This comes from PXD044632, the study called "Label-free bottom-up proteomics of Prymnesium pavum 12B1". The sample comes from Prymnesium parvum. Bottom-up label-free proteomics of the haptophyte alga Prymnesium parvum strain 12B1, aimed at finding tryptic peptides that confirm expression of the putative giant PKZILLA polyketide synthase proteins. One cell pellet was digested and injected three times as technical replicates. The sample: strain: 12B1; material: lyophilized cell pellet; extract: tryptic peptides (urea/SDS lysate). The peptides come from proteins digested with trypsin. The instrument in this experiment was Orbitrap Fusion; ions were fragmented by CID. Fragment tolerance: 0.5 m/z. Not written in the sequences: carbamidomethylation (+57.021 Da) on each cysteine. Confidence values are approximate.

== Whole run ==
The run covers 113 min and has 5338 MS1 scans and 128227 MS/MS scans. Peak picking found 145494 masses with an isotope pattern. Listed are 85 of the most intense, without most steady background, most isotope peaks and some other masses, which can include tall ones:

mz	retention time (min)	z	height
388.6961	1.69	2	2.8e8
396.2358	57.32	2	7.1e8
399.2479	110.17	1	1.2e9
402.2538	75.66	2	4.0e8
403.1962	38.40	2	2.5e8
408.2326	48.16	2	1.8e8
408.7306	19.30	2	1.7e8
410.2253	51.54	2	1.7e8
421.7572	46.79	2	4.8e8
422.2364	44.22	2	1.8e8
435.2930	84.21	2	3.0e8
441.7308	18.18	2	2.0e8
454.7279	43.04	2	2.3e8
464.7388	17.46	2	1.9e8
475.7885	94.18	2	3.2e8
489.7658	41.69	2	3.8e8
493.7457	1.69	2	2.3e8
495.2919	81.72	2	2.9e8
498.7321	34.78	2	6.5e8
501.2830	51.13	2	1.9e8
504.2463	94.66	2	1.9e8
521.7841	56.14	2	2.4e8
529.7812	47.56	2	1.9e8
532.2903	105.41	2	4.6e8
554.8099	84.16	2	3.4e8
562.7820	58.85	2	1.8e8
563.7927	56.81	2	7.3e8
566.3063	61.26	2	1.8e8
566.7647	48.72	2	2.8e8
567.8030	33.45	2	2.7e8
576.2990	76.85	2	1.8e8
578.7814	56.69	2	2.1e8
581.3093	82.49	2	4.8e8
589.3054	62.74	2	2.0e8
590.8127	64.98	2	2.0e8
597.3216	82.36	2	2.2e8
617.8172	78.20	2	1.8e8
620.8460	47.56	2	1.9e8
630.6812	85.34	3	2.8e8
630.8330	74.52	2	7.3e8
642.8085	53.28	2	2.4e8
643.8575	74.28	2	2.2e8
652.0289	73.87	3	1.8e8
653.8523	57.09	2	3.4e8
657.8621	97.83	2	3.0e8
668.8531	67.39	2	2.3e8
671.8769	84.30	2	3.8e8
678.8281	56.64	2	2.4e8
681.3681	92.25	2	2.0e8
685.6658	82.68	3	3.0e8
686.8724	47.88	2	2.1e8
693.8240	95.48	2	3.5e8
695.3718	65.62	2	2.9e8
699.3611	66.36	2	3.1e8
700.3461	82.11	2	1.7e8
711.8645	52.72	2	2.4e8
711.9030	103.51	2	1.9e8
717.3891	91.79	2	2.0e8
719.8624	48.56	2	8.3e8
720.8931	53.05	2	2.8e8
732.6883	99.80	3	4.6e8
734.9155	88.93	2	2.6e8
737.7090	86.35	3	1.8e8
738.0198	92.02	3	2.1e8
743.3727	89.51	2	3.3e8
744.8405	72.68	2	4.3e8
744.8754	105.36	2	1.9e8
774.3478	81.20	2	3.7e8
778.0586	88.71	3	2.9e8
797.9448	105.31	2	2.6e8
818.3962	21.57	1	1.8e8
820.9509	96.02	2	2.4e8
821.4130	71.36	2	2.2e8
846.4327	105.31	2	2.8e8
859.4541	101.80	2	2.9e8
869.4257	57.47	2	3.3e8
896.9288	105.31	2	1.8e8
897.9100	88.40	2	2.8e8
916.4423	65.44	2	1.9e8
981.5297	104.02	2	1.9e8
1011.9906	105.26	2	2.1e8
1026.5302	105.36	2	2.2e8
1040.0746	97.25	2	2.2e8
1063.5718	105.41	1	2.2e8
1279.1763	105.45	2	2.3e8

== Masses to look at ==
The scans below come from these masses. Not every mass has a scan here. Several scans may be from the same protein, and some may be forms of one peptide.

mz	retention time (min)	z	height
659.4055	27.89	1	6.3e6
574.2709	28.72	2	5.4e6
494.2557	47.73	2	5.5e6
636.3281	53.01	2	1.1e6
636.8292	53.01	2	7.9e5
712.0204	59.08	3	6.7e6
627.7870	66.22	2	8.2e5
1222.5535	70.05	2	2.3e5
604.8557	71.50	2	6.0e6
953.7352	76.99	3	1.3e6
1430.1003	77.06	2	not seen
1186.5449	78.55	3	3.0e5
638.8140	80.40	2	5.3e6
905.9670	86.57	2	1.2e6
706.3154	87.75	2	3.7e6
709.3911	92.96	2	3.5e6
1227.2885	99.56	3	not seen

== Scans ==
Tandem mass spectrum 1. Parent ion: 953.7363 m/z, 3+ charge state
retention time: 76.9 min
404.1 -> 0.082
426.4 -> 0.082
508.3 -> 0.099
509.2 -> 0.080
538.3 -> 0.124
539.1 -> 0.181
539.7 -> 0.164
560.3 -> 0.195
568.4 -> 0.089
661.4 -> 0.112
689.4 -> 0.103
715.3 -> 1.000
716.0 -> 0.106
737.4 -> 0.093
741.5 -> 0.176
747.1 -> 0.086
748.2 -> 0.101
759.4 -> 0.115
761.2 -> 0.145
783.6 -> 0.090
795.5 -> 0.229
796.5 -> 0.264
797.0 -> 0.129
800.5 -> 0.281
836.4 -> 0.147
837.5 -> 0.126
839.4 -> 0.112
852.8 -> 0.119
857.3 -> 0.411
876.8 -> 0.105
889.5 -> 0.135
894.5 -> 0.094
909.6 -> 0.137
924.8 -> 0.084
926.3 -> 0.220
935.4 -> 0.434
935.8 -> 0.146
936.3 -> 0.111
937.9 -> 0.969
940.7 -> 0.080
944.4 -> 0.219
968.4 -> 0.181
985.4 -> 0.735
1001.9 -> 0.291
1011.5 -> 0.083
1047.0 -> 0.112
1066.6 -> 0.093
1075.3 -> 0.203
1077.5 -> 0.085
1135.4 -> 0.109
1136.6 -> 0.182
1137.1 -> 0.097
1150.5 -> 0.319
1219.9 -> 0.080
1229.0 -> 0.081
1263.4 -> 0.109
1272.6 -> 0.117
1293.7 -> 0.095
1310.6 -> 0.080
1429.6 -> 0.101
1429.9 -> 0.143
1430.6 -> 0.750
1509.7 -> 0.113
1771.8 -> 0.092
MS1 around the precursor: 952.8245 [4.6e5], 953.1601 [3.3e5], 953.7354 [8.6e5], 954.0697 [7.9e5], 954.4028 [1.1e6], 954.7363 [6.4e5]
Putative peptide: ACPACPSLQPTSCPPCPACTLECPK
Confidence: fairly high
Source protein: Inorganic diphosphatase (AB1Y20_015178, A0AB34JZM8)
Annotated peaks: 715.3 = y12^2; 937.9 = y16^2; 1430.6 = b13; 985.4 = b9; 857.3 = b8; 1150.5 = y20^2; 1001.9 = y17^2; 795.5 = y13^2; 560.3 = b5; 889.5 = y15^2; 538.3 = y9^2; 1509.7 = b14-H2O; 716.0 = b13^2; 1429.6 = y12; 404.1 = y3

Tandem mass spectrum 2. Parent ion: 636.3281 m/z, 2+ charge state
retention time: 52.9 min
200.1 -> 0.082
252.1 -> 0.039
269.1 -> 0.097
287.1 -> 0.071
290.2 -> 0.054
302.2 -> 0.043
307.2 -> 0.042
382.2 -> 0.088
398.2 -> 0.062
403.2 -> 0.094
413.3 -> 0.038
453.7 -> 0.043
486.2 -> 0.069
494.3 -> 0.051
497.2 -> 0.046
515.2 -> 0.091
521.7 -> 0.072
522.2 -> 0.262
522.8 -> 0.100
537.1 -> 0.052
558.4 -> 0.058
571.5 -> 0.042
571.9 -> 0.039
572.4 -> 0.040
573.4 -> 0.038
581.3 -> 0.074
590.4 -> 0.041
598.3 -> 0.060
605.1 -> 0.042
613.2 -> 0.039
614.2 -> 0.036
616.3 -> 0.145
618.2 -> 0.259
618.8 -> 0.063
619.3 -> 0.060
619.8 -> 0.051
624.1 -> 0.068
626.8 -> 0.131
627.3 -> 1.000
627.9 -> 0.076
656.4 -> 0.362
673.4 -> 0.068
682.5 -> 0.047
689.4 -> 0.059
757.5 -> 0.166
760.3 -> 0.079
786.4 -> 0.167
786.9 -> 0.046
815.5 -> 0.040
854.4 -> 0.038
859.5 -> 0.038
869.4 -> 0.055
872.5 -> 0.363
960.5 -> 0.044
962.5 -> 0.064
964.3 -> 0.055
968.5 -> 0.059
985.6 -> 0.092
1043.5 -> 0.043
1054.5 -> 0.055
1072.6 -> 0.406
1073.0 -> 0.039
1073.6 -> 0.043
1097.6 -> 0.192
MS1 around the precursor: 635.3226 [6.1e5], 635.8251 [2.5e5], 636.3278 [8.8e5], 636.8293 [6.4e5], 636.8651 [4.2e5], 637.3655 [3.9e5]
Putative peptide: AQSIDTPGVIDR
Confidence: high
Source protein: Histone deacetylase interacting domain-containing protein (AB1Y20_019359, A0AB34JSG0)
Annotated peaks: 627.3 = parent-H2O^2; 1072.6 = y10; 872.5 = y8; 656.4 = y6; 1097.6 = b11; 757.5 = y7; 616.3 = b6; 269.1 = b3-H2O; 403.2 = y3; 985.6 = y9; 515.2 = b5; 382.2 = b4-H2O; 200.1 = b2; 287.1 = b3; 598.3 = b6-H2O; 968.5 = y9-NH3; 1054.5 = y10-H2O; 869.4 = b9; 290.2 = y2; 497.2 = b5-H2O; 854.4 = y8-H2O

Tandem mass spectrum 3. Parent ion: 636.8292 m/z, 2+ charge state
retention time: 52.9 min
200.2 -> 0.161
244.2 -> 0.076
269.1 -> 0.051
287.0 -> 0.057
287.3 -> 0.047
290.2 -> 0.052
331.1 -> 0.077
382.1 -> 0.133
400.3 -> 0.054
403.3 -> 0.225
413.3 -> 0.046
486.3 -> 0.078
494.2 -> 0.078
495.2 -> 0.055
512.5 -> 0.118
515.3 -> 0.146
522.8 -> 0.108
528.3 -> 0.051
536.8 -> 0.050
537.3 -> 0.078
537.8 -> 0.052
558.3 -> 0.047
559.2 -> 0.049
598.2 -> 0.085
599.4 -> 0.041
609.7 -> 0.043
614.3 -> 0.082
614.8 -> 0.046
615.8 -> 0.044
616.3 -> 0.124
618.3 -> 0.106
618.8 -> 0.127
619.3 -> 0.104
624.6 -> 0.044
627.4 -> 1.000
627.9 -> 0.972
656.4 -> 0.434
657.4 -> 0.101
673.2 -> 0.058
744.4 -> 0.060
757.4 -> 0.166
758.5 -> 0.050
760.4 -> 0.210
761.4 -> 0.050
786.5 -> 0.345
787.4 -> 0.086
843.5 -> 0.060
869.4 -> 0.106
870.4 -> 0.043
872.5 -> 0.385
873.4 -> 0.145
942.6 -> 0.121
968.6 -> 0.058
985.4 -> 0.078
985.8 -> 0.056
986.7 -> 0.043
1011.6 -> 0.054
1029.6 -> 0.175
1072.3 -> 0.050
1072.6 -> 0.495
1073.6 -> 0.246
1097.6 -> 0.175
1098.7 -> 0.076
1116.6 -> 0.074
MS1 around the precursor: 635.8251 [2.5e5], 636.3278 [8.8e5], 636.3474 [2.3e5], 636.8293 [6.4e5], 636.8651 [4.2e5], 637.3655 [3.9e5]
Putative peptide: AQSIDTPGVIDR at M+1
Confidence: high
Source protein: Histone deacetylase interacting domain-containing protein (AB1Y20_019359, A0AB34JSG0)
Annotated peaks: 627.4 = parent-H2O^2; 1072.6 = y10; 656.4 = y6; 872.5 = y8; 1073.6 = y10 isotope; 403.3 = y3; 1097.6 = b11; 757.4 = y7; 200.2 = b2; 515.3 = b5; 873.4 = y8 isotope; 382.1 = b4-H2O; 616.3 = b6; 869.4 = b9; 657.4 = y6 isotope; 598.2 = b6-H2O; 1098.7 = b11 isotope; 968.6 = y9-NH3; 400.3 = b4; 290.2 = y2; 269.1 = b3-H2O; 758.5 = y7 isotope; 536.8 = y10^2; 559.2 = y5; 287.3 = b3; 870.4 = b9 isotope

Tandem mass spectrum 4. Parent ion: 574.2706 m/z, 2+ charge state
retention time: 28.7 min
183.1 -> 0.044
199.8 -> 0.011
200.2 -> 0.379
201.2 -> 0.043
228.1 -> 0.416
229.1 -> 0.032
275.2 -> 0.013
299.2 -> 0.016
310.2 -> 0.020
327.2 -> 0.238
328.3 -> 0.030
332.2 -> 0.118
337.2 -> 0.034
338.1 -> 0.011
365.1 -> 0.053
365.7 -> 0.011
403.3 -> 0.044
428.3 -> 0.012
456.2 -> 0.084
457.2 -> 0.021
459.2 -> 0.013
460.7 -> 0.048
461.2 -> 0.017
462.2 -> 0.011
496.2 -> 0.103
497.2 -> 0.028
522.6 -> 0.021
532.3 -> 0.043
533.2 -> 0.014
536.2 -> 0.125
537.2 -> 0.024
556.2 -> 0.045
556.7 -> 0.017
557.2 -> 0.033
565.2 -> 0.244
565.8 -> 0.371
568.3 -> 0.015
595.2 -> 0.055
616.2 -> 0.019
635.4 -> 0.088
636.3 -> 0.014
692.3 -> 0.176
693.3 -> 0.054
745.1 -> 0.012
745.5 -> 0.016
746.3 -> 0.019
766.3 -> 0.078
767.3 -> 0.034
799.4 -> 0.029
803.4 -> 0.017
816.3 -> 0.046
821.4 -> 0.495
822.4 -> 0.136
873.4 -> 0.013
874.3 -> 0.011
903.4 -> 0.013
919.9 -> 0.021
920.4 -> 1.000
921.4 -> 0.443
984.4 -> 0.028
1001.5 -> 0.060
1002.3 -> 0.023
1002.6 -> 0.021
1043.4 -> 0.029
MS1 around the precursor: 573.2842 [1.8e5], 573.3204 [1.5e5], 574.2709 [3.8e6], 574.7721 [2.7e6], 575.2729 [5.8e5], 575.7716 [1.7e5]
Putative peptide: NIVECEAGQK
Confidence: high
Source protein: Inorganic diphosphatase (AB1Y20_015178, A0AB34JZM8)
Annotated peaks: 920.4 = y8; 821.4 = y7; 921.4 = y8 isotope; 228.1 = b2; 200.2 = a2; 565.2 = parent-H2O^2; 327.2 = b3; 692.3 = y6; 822.4 = y7 isotope; 332.2 = y3; 456.2 = b4; 1001.5 = b9; 693.3 = y6 isotope; 460.7 = y8^2; 816.3 = b7; 403.3 = y4; 532.3 = y5; 799.4 = b7-NH3; 984.4 = b9-NH3; 1002.3 = b9 isotope; 457.2 = b4 isotope; 310.2 = b3-NH3; 533.2 = y5 isotope; 873.4 = b8; 275.2 = y2

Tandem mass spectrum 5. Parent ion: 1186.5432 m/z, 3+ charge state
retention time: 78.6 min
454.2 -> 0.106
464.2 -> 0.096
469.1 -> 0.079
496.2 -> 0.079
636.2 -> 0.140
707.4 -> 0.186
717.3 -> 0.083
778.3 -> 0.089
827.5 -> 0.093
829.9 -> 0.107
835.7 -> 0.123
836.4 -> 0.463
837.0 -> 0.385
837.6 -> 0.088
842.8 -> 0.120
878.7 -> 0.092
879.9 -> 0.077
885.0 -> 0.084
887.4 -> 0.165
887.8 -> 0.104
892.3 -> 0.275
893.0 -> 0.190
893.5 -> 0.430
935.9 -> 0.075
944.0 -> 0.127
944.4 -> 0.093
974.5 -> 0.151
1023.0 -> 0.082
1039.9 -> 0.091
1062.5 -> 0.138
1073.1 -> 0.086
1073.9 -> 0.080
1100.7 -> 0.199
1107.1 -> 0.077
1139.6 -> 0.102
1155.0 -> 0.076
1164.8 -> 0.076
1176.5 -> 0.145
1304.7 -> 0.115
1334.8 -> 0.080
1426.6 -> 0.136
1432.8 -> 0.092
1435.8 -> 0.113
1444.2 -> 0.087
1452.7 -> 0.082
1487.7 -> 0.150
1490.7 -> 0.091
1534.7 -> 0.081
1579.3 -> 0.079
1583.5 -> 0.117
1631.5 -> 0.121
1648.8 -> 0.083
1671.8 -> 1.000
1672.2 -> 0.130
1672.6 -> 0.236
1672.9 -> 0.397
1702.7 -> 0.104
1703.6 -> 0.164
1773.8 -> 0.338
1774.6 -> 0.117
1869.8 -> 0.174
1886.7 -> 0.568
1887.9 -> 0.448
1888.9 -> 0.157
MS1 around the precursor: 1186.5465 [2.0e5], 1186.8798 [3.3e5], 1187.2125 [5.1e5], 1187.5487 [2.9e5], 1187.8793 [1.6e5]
Putative peptide: EEAAAISETENGDKDAAALPAAQQNGLGGAAGDAMSR
Confidence: fairly high
Source protein: Histone deacetylase interacting domain-containing protein (AB1Y20_019359, A0AB34JSG0)
Annotated peaks: 1671.8 = y18; 1886.7 = b19; 836.4 = y18^2; 1887.9 = b19 isotope; 1773.8 = b18; 892.3 = y10; 1100.7 = y35^3; 893.0 = y19^2; 707.4 = y7; 887.4 = b18^2; 1176.5 = y13; 636.2 = y6; 1062.5 = y12; 1426.6 = b30^2; 944.0 = b19^2; 1631.5 = b16; 1774.6 = b18 isotope; 1583.5 = b34^2; 1304.7 = y14; 454.2 = b5-H2O; 1702.7 = b17; 464.2 = y4; 827.5 = y18-H2O^2; 1432.8 = y15; 778.3 = y8; 1648.8 = b35^2; 1452.7 = b31-H2O^2; 1534.7 = y32-H2O^2; 1579.3 = y33^2

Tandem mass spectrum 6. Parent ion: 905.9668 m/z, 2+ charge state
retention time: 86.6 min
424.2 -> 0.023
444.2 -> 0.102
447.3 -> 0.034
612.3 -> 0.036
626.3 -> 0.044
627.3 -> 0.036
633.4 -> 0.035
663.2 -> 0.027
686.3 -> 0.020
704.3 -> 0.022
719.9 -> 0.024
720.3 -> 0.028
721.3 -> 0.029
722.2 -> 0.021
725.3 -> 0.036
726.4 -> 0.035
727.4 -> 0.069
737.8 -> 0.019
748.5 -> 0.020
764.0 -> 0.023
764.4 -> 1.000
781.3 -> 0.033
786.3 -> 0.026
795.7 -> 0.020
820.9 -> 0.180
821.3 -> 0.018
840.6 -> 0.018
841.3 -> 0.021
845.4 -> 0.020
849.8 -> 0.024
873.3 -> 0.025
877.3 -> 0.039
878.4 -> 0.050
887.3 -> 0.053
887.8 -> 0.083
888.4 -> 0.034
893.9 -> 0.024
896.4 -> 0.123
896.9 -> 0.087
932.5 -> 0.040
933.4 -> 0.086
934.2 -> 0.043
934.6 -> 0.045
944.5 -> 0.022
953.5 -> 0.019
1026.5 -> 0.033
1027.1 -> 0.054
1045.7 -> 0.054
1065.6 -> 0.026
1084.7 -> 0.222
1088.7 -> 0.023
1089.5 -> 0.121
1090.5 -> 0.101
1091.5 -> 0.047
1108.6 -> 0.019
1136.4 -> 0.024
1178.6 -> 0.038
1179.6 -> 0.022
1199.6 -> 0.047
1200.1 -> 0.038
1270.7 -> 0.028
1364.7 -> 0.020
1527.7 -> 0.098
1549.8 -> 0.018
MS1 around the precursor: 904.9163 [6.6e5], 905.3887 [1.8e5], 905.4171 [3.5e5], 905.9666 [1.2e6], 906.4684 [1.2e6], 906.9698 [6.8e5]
Putative peptide: VALPCADPQLIADSAAAK
Confidence: fairly high
Source protein: Inorganic diphosphatase (AB1Y20_015178, A0AB34JZM8)
Annotated peaks: 764.4 = y15^2; 1084.7 = y11; 820.9 = y16^2; 1527.7 = y15; 896.9 = parent-H2O^2; 727.4 = b7; 1199.6 = y12; 1178.6 = b11; 612.3 = b6; 633.4 = y7; 447.3 = y5; 1270.7 = y13; 1065.6 = b10; 1179.6 = b11 isotope; 1364.7 = b13

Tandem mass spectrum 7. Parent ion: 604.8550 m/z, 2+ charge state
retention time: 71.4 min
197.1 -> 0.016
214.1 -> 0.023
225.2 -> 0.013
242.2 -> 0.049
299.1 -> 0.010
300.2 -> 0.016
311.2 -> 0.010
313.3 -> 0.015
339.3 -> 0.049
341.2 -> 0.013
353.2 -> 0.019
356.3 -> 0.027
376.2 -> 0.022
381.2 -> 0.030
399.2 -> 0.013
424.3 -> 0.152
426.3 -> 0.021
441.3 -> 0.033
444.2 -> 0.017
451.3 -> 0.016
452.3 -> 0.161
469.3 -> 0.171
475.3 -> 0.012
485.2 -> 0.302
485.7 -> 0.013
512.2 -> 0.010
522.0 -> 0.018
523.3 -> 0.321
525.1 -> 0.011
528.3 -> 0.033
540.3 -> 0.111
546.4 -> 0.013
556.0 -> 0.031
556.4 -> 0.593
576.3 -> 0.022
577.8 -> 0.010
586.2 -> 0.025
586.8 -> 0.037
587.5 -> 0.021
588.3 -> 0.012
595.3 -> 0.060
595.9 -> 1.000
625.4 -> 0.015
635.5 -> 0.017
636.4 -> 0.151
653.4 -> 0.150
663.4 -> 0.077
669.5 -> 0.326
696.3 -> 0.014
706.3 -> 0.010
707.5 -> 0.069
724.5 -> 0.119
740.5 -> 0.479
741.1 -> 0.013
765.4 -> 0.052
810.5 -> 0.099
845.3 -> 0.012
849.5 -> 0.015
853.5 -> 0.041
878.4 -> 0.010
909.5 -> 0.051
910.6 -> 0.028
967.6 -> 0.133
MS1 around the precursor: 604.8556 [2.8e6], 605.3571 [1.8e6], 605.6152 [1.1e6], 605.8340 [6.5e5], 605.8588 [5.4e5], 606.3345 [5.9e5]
Putative peptide: QLGGIAIAPNVR
Confidence: high
Source protein: Inorganic diphosphatase (AB1Y20_015178, A0AB34JZM8)
Annotated peaks: 595.9 = parent-H2O^2; 556.4 = y5; 740.5 = y7; 669.5 = y6; 485.2 = y4; 469.3 = b5; 452.3 = b5-NH3; 636.4 = b7-NH3; 653.4 = b7; 967.6 = y10; 724.5 = b8; 540.3 = b6; 707.5 = b8-NH3; 339.3 = b4-NH3; 242.2 = b2; 853.5 = y8; 441.3 = a5; 356.3 = b4; 214.1 = a2

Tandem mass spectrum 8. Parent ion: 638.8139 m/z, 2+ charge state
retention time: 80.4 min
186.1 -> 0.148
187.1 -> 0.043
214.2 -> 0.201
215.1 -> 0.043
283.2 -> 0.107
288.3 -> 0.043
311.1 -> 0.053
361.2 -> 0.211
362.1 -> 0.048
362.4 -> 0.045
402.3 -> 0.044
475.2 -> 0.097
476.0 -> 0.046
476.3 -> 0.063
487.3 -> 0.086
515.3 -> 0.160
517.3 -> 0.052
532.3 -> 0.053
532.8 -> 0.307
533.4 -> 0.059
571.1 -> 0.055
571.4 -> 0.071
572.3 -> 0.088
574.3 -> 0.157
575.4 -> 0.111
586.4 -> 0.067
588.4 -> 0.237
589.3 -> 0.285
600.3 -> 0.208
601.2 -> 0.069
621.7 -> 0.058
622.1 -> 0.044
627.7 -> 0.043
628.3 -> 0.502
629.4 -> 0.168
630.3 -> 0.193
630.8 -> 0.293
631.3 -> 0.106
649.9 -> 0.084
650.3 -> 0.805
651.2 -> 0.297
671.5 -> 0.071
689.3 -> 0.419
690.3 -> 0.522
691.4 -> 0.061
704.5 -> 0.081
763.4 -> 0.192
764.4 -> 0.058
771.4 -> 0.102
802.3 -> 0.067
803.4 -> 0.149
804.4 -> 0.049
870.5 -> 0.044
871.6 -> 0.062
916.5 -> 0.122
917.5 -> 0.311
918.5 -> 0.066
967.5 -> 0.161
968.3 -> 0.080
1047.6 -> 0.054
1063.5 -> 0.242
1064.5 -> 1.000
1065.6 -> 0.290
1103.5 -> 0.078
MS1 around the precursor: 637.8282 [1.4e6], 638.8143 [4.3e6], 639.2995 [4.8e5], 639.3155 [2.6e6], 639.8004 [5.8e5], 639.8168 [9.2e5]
Putative peptide: NVFNIDGDNLR
Confidence: high
Source protein: Inorganic diphosphatase (AB1Y20_015178, A0AB34JZM8)
Annotated peaks: 689.3 = y6; 1063.5 = y9; 588.4 = b5; 361.2 = b3; 214.2 = b2; 574.3 = y5; 186.1 = a2; 916.5 = y8; 475.2 = b4; 571.4 = b5-NH3; 671.5 = y6-H2O; 802.3 = y7; 532.3 = y9^2; 517.3 = y4; 362.1 = b3 isotope; 402.3 = y3; 288.3 = y2

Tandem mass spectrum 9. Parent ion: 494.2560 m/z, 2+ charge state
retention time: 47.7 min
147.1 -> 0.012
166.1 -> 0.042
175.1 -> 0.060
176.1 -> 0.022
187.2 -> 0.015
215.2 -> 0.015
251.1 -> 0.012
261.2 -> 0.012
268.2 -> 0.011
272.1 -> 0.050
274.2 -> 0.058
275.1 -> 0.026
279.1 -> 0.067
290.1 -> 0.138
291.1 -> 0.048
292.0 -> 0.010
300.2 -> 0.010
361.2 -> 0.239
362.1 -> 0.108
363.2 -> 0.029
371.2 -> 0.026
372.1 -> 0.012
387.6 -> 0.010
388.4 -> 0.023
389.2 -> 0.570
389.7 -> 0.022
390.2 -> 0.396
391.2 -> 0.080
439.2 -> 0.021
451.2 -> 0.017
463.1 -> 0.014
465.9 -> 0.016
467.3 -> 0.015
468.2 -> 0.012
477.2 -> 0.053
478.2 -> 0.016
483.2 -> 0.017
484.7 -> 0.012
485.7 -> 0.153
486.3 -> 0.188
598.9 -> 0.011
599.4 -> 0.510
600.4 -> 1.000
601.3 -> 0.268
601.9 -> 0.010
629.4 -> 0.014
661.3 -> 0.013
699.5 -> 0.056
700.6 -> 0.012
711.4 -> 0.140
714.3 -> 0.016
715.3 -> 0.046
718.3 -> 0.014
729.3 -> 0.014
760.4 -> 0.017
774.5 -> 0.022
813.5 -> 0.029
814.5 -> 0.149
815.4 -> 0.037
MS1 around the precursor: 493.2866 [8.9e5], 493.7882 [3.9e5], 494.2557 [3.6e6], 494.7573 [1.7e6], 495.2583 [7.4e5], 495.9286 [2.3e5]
Putative peptide: SSDVPLDVR
Confidence: high
Source protein: Inorganic diphosphatase (AB1Y20_015178, A0AB34JZM8)
Annotated peaks: 389.2 = b4 or y3; 599.4 = y5; 361.2 = a4; 486.3 = b5; 290.1 = b3; 274.2 = y2; 272.1 = b3-H2O

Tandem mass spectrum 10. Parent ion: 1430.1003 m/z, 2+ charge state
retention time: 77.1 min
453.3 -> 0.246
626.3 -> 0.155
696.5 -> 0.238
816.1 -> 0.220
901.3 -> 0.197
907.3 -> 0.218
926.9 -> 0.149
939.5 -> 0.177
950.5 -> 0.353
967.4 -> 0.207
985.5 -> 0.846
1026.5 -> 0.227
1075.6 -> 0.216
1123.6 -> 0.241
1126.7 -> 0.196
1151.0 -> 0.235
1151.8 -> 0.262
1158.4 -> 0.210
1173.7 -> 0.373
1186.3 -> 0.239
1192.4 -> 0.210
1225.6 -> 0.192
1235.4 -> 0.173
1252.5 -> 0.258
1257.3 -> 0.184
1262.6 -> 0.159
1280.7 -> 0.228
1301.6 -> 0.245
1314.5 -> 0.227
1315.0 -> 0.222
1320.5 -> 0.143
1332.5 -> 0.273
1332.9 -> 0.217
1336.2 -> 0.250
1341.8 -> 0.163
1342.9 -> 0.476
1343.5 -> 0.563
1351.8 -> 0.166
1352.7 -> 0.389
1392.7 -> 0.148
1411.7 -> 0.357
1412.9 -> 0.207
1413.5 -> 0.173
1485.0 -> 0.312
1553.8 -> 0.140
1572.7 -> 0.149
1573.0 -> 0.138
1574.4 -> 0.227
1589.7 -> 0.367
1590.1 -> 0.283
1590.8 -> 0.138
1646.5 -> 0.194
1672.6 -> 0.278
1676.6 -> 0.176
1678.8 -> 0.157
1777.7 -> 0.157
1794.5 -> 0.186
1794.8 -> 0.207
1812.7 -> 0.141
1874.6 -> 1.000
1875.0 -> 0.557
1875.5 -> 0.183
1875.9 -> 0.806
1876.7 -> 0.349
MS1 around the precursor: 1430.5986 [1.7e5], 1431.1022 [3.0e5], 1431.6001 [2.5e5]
Putative peptide: ACPACPSLQPTSCPPCPACTLECPK
Confidence: fairly high
Source protein: Inorganic diphosphatase (AB1Y20_015178, A0AB34JZM8)
Annotated peaks: 1874.6 = y16; 985.5 = b9; 1589.7 = y13; 1332.5 = y11; 1252.5 = b12-H2O; 1314.5 = y11-H2O or y23^2; 907.3 = y7; 1075.6 = y9; 967.4 = b9-H2O; 1676.6 = y14; 1235.4 = y10; 1413.5 = b13-NH3; 1777.7 = y15; 1572.7 = y13-NH3

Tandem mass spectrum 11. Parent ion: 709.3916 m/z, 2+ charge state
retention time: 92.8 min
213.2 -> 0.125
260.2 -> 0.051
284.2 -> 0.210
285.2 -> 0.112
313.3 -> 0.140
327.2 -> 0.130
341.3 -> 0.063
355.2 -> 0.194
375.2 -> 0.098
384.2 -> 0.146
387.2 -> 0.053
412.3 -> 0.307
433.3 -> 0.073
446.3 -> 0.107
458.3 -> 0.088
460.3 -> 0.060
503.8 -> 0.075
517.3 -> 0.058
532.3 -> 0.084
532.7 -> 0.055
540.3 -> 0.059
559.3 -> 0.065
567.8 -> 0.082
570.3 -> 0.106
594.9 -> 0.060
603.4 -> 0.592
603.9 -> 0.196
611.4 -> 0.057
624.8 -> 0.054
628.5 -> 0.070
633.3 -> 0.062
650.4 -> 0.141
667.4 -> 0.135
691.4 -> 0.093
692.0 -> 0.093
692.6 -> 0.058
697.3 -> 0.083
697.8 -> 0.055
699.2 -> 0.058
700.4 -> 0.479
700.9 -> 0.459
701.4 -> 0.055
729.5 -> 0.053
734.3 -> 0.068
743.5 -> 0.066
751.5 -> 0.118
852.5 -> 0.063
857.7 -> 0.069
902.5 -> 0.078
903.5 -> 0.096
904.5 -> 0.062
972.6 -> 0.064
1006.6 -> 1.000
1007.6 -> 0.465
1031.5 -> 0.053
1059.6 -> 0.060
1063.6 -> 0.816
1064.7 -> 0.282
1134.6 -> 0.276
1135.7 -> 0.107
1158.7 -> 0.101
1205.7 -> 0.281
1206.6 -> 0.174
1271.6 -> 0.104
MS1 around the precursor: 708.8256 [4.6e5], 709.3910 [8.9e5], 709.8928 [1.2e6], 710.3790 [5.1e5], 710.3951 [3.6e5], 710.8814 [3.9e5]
Putative peptide: LVAAGPGTTGFWLK
Confidence: high
Source protein: Inorganic diphosphatase (AB1Y20_015178, A0AB34JZM8)
Annotated peaks: 1006.6 = y9; 1063.6 = y10; 603.4 = y12^2; 700.4 = parent-H2O^2; 1007.6 = y9 isotope; 412.3 = b5; 1064.7 = y10 isotope; 1205.7 = y12; 1134.6 = y11; 284.2 = b3; 355.2 = b4; 1206.6 = y12 isotope; 384.2 = a5; 650.4 = y5; 667.4 = b8; 327.2 = a4; 213.2 = b2; 751.5 = y6; 446.3 = y3; 1135.7 = y11 isotope; 1271.6 = b13; 1158.7 = b12; 532.3 = y10^2; 567.8 = y11^2; 503.8 = y9^2; 734.3 = y6-NH3; 972.6 = b11; 852.5 = y7; 633.3 = y5-NH3; 260.2 = y2

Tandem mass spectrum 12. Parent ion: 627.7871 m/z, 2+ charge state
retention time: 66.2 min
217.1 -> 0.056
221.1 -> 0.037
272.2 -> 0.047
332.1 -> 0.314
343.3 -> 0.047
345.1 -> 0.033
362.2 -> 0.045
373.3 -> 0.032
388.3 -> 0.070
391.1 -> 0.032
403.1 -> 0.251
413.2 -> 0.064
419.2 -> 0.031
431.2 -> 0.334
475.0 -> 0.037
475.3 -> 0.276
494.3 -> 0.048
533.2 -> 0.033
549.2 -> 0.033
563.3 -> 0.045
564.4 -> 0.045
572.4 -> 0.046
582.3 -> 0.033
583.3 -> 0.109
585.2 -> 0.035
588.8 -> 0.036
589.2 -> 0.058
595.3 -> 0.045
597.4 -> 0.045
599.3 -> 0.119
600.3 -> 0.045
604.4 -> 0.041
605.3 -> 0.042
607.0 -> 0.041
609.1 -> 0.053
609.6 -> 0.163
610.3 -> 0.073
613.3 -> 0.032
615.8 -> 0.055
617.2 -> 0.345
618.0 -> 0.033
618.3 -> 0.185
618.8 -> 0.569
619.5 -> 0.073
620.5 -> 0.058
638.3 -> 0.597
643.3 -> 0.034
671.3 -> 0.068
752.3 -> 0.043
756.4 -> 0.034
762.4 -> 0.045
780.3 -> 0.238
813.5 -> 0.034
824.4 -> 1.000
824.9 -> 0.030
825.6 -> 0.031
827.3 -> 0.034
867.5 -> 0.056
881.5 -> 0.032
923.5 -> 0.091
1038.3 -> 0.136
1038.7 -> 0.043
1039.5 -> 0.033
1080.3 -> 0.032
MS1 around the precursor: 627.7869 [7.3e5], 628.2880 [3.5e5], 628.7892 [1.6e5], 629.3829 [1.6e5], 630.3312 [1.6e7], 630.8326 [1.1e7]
Putative peptide: SEDVWYSNVR
Confidence: high
Source protein: Histone deacetylase interacting domain-containing protein (AB1Y20_019359, A0AB34JSG0)
Annotated peaks: 824.4 = y6; 638.3 = y5; 618.8 = parent-H2O^2; 617.2 = b5; 431.2 = b4; 332.1 = b3; 475.3 = y4; 403.1 = a4; 780.3 = b6; 1038.3 = y8; 599.3 = b5-H2O; 923.5 = y7; 388.3 = y3; 413.2 = b4-H2O; 217.1 = b2; 867.5 = b7; 762.4 = b6-H2O; 600.3 = b5-H2O isotope

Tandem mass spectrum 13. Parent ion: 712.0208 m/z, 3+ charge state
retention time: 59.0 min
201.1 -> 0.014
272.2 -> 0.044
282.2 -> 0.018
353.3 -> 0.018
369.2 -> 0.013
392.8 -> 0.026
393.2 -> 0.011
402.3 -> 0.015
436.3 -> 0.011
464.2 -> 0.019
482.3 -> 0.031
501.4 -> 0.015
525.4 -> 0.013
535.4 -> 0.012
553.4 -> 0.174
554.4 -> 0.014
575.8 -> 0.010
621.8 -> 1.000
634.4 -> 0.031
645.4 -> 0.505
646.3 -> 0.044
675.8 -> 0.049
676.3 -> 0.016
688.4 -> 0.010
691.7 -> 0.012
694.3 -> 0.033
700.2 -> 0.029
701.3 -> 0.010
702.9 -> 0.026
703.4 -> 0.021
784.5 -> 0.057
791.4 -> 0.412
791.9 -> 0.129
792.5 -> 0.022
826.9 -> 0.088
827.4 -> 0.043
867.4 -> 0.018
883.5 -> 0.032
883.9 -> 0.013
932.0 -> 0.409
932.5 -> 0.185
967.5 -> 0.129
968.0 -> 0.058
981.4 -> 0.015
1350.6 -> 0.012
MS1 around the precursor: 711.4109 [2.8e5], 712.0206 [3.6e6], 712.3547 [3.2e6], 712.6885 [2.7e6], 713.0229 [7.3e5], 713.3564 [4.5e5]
Putative peptide: AEAPLAPGCPEKEPDAVVAGR
Confidence: fairly high
Source protein: Inorganic diphosphatase (AB1Y20_015178, A0AB34JZM8)
Annotated peaks: 621.8 = y18^3; 645.4 = y19^3; 791.4 = y15^2; 932.0 = y18^2; 553.4 = b6; 967.5 = y19^2; 826.9 = y16^2; 784.5 = y8; 675.8 = b13^2; 272.2 = b3; 883.5 = y17^2; 634.4 = y12^2; 482.3 = b5; 392.8 = y8^2; 1350.6 = b13

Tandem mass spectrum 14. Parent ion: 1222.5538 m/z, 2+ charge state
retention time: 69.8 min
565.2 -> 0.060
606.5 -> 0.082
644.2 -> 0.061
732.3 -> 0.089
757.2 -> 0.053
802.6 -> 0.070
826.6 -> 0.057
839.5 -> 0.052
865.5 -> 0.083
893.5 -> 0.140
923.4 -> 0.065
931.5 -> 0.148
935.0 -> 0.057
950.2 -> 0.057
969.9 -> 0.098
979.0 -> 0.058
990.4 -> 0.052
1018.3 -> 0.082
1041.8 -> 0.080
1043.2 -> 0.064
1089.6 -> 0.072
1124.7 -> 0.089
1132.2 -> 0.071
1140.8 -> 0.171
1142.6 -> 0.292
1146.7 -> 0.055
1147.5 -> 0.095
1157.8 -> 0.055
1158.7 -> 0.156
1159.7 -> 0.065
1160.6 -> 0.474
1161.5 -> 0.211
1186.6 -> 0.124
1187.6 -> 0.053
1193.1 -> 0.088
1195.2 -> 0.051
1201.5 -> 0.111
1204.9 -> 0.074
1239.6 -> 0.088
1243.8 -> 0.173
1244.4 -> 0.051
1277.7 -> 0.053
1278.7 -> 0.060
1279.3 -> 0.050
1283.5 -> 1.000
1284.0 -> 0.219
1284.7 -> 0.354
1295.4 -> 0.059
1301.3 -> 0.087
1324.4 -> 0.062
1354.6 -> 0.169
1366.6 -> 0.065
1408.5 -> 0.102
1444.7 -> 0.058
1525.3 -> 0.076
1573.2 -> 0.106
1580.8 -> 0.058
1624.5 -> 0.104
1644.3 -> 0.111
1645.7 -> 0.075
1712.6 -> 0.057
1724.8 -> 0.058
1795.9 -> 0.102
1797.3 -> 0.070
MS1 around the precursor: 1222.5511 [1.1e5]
Putative peptide: GLTESDEGGDGAAPPPEGSDGSLSLK at M+1
Confidence: fairly high
Source protein: Histone deacetylase interacting domain-containing protein (AB1Y20_019359, A0AB34JSG0)
Annotated peaks: 1283.5 = y13; 1160.6 = b13; 1142.6 = b13-H2O; 1161.5 = b13 isotope; 1354.6 = b15 or y14; 1186.6 = y12; 732.3 = b7; 1239.6 = b14-H2O; 1018.3 = b11; 1724.8 = b19; 1187.6 = y12 isotope; 990.4 = a11

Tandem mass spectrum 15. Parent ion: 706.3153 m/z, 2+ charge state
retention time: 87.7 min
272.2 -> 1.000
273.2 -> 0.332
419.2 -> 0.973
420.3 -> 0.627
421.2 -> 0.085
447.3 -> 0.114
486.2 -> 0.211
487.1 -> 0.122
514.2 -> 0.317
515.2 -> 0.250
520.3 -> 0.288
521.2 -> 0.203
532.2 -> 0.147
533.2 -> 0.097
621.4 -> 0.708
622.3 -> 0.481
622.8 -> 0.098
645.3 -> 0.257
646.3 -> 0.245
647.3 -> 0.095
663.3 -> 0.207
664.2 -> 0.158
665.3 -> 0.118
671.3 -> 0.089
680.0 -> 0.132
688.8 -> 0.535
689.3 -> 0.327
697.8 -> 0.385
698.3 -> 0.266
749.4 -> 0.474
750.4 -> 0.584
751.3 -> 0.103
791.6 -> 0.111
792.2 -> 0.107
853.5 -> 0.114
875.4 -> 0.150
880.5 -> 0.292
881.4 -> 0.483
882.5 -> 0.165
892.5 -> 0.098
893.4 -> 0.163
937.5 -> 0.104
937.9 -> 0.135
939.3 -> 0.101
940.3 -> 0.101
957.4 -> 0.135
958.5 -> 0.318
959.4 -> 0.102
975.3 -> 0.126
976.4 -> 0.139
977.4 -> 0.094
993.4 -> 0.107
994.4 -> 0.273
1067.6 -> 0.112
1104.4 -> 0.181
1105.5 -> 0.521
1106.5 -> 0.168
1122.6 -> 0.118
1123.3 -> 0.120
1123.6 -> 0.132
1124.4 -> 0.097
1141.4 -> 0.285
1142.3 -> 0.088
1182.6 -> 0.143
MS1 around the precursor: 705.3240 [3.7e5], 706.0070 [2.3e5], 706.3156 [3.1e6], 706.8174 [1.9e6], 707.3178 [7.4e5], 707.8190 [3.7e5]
Putative peptide: ETDWMQTTFPR
Confidence: high
Source protein: Inorganic diphosphatase (AB1Y20_015178, A0AB34JZM8)
Annotated peaks: 272.2 = y2; 419.2 = y3; 621.4 = y5; 749.4 = y6; 697.8 = parent-H2O^2; 514.2 = b4-H2O; 880.5 = y7; 520.3 = y4; 645.3 = b5-H2O; 663.3 = b5; 875.4 = b7-NH3; 532.2 = b4; 976.4 = b8-NH3; 975.3 = b8-H2O; 993.4 = b8; 892.5 = b7; 977.4 = b8-NH3 isotope

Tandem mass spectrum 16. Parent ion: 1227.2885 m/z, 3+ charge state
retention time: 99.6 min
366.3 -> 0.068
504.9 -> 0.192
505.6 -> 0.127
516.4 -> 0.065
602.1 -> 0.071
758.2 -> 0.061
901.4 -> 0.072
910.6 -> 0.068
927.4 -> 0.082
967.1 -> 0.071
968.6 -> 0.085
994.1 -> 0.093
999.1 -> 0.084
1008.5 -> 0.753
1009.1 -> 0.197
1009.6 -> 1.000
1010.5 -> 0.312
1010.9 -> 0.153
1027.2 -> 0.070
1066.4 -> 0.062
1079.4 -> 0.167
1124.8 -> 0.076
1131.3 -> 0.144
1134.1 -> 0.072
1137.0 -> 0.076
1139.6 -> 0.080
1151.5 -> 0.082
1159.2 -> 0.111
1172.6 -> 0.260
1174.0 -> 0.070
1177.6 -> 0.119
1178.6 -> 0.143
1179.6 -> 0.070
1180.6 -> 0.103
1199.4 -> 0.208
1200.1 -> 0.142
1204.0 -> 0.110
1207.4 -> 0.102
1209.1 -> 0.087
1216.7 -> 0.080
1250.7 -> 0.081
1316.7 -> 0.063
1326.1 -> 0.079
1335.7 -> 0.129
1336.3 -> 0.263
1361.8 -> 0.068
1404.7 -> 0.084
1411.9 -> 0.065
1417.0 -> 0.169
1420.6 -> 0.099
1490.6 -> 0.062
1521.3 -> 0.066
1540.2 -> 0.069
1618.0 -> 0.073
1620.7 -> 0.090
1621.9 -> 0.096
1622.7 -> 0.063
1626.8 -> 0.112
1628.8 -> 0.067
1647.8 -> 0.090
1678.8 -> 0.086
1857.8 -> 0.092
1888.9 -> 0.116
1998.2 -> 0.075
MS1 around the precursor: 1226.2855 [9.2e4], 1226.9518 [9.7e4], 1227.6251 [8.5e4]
Putative peptide: GPVMASEPSPLLGQQQGPLGGGISGGGPAAPPGPPQPYR at M+3
Confidence: very low
Other candidates: GPVMASEPSPLLGQQQ[Deamidated]GPLGGGISGGGPAAPPGPPQPYR at M+2 - very low; GPVMASEPSPLLGQ[Deamidated]QQGPLGGGISGGGPAAPPGPPQPYR at M+2 - very low; GPVMASEPSPLLGQQ[Deamidated]QGPLGGGISGGGPAAPPGPPQPYR at M+2 - very low
The extra dalton could be deamidation or an isotope peak.
Source protein: Histone deacetylase interacting domain-containing protein (AB1Y20_019359, A0AB34JSG0), if the peptide is right
Annotated peaks (top candidate): 1008.5 = y9; 504.9 = y9^2; 1079.4 = y10; 1620.7 = b16; 1326.1 = b30-H2O^2; 1361.8 = y14; 1066.4 = b11

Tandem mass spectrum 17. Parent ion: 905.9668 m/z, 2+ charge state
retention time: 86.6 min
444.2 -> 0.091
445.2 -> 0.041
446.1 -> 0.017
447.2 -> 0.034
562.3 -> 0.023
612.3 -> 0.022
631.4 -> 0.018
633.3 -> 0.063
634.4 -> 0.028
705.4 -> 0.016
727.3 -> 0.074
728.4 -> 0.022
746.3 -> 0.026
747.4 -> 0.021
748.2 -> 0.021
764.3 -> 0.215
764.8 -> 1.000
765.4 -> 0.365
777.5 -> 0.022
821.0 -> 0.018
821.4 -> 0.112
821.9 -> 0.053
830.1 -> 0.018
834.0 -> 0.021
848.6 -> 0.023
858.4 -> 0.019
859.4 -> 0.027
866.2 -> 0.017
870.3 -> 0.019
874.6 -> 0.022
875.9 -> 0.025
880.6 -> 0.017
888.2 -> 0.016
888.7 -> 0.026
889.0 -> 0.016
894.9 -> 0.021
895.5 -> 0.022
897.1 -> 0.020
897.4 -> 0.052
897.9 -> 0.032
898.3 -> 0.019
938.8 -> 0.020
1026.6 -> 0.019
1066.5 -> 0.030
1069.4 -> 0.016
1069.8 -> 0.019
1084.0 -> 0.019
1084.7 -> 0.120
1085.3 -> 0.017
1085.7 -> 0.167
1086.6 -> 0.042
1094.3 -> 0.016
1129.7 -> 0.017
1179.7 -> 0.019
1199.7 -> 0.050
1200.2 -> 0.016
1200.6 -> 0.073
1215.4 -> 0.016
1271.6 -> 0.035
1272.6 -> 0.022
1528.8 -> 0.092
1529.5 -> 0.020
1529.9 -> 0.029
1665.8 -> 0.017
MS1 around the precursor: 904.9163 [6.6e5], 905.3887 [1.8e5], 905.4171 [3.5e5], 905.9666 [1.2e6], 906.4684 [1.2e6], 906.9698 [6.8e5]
The same precursor as scan 6 and at about the same time. Shared peaks include that scan's b6, b7, y5, y7, y11, y12 and y15^2.
Putative peptide: VALPCADPQLIADSAAAK
Confidence: high
Source protein: Inorganic diphosphatase (AB1Y20_015178, A0AB34JZM8)
Annotated peaks: 764.8 = y15^2; 1084.7 = y11; 727.3 = b7; 633.3 = y7; 1199.7 = y12; 447.2 = y5; 1066.5 = y11-H2O; 634.4 = y7 isotope; 859.4 = y9; 746.3 = y8; 562.3 = y6; 612.3 = b6; 897.1 = parent-H2O^2

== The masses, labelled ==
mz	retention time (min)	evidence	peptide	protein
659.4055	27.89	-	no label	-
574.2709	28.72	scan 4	NIVECEAGQK	Inorganic diphosphatase (A0AB34JZM8)
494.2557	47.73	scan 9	SSDVPLDVR	Inorganic diphosphatase (A0AB34JZM8)
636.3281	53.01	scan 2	AQSIDTPGVIDR	Histone deacetylase interacting domain-containing protein (A0AB34JSG0)
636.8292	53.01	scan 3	AQSIDTPGVIDR at M+1	Histone deacetylase interacting domain-containing protein (A0AB34JSG0)
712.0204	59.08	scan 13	AEAPLAPGCPEKEPDAVVAGR	Inorganic diphosphatase (A0AB34JZM8)
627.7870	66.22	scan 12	SEDVWYSNVR	Histone deacetylase interacting domain-containing protein (A0AB34JSG0)
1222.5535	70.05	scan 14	GLTESDEGGDGAAPPPEGSDGSLSLK at M+1	Histone deacetylase interacting domain-containing protein (A0AB34JSG0)
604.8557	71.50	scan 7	QLGGIAIAPNVR	Inorganic diphosphatase (A0AB34JZM8)
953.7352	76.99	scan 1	ACPACPSLQPTSCPPCPACTLECPK	Inorganic diphosphatase (A0AB34JZM8)
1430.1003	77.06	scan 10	ACPACPSLQPTSCPPCPACTLECPK	Inorganic diphosphatase (A0AB34JZM8)
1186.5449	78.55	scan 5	EEAAAISETENGDKDAAALPAAQQNGLGGAAGDAMSR	Histone deacetylase interacting domain-containing protein (A0AB34JSG0)
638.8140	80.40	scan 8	NVFNIDGDNLR	Inorganic diphosphatase (A0AB34JZM8)
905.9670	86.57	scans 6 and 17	VALPCADPQLIADSAAAK	Inorganic diphosphatase (A0AB34JZM8)
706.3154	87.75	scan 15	ETDWMQTTFPR	Inorganic diphosphatase (A0AB34JZM8)
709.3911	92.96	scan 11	LVAAGPGTTGFWLK	Inorganic diphosphatase (A0AB34JZM8)
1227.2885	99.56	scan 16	GPVMASEPSPLLGQQQGPLGGGISGGGPAAPPGPPQPYR at M+3 (only a guess)	Histone deacetylase interacting domain-containing protein (A0AB34JSG0), if the peptide is right

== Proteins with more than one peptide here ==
- Scans 1, 4, 6, 7, 8, 9, 10, 11, 13, 15 and 17: 9 peptides of Inorganic diphosphatase (AB1Y20_015178, A0AB34JZM8). These scans cover residues 47-64, 89-134, 146-155, 202-212, 443-453, 616-624, 806-817 and 1040-1053 of its 1053 residues.
- Scans 2, 3, 5, 12 and 14: 4 peptides of Histone deacetylase interacting domain-containing protein (AB1Y20_019359, A0AB34JSG0). These scans cover residues 186-197, 745-770, 917-953 and 1175-1184 of its 1246 residues. Scan 16 may belong here too.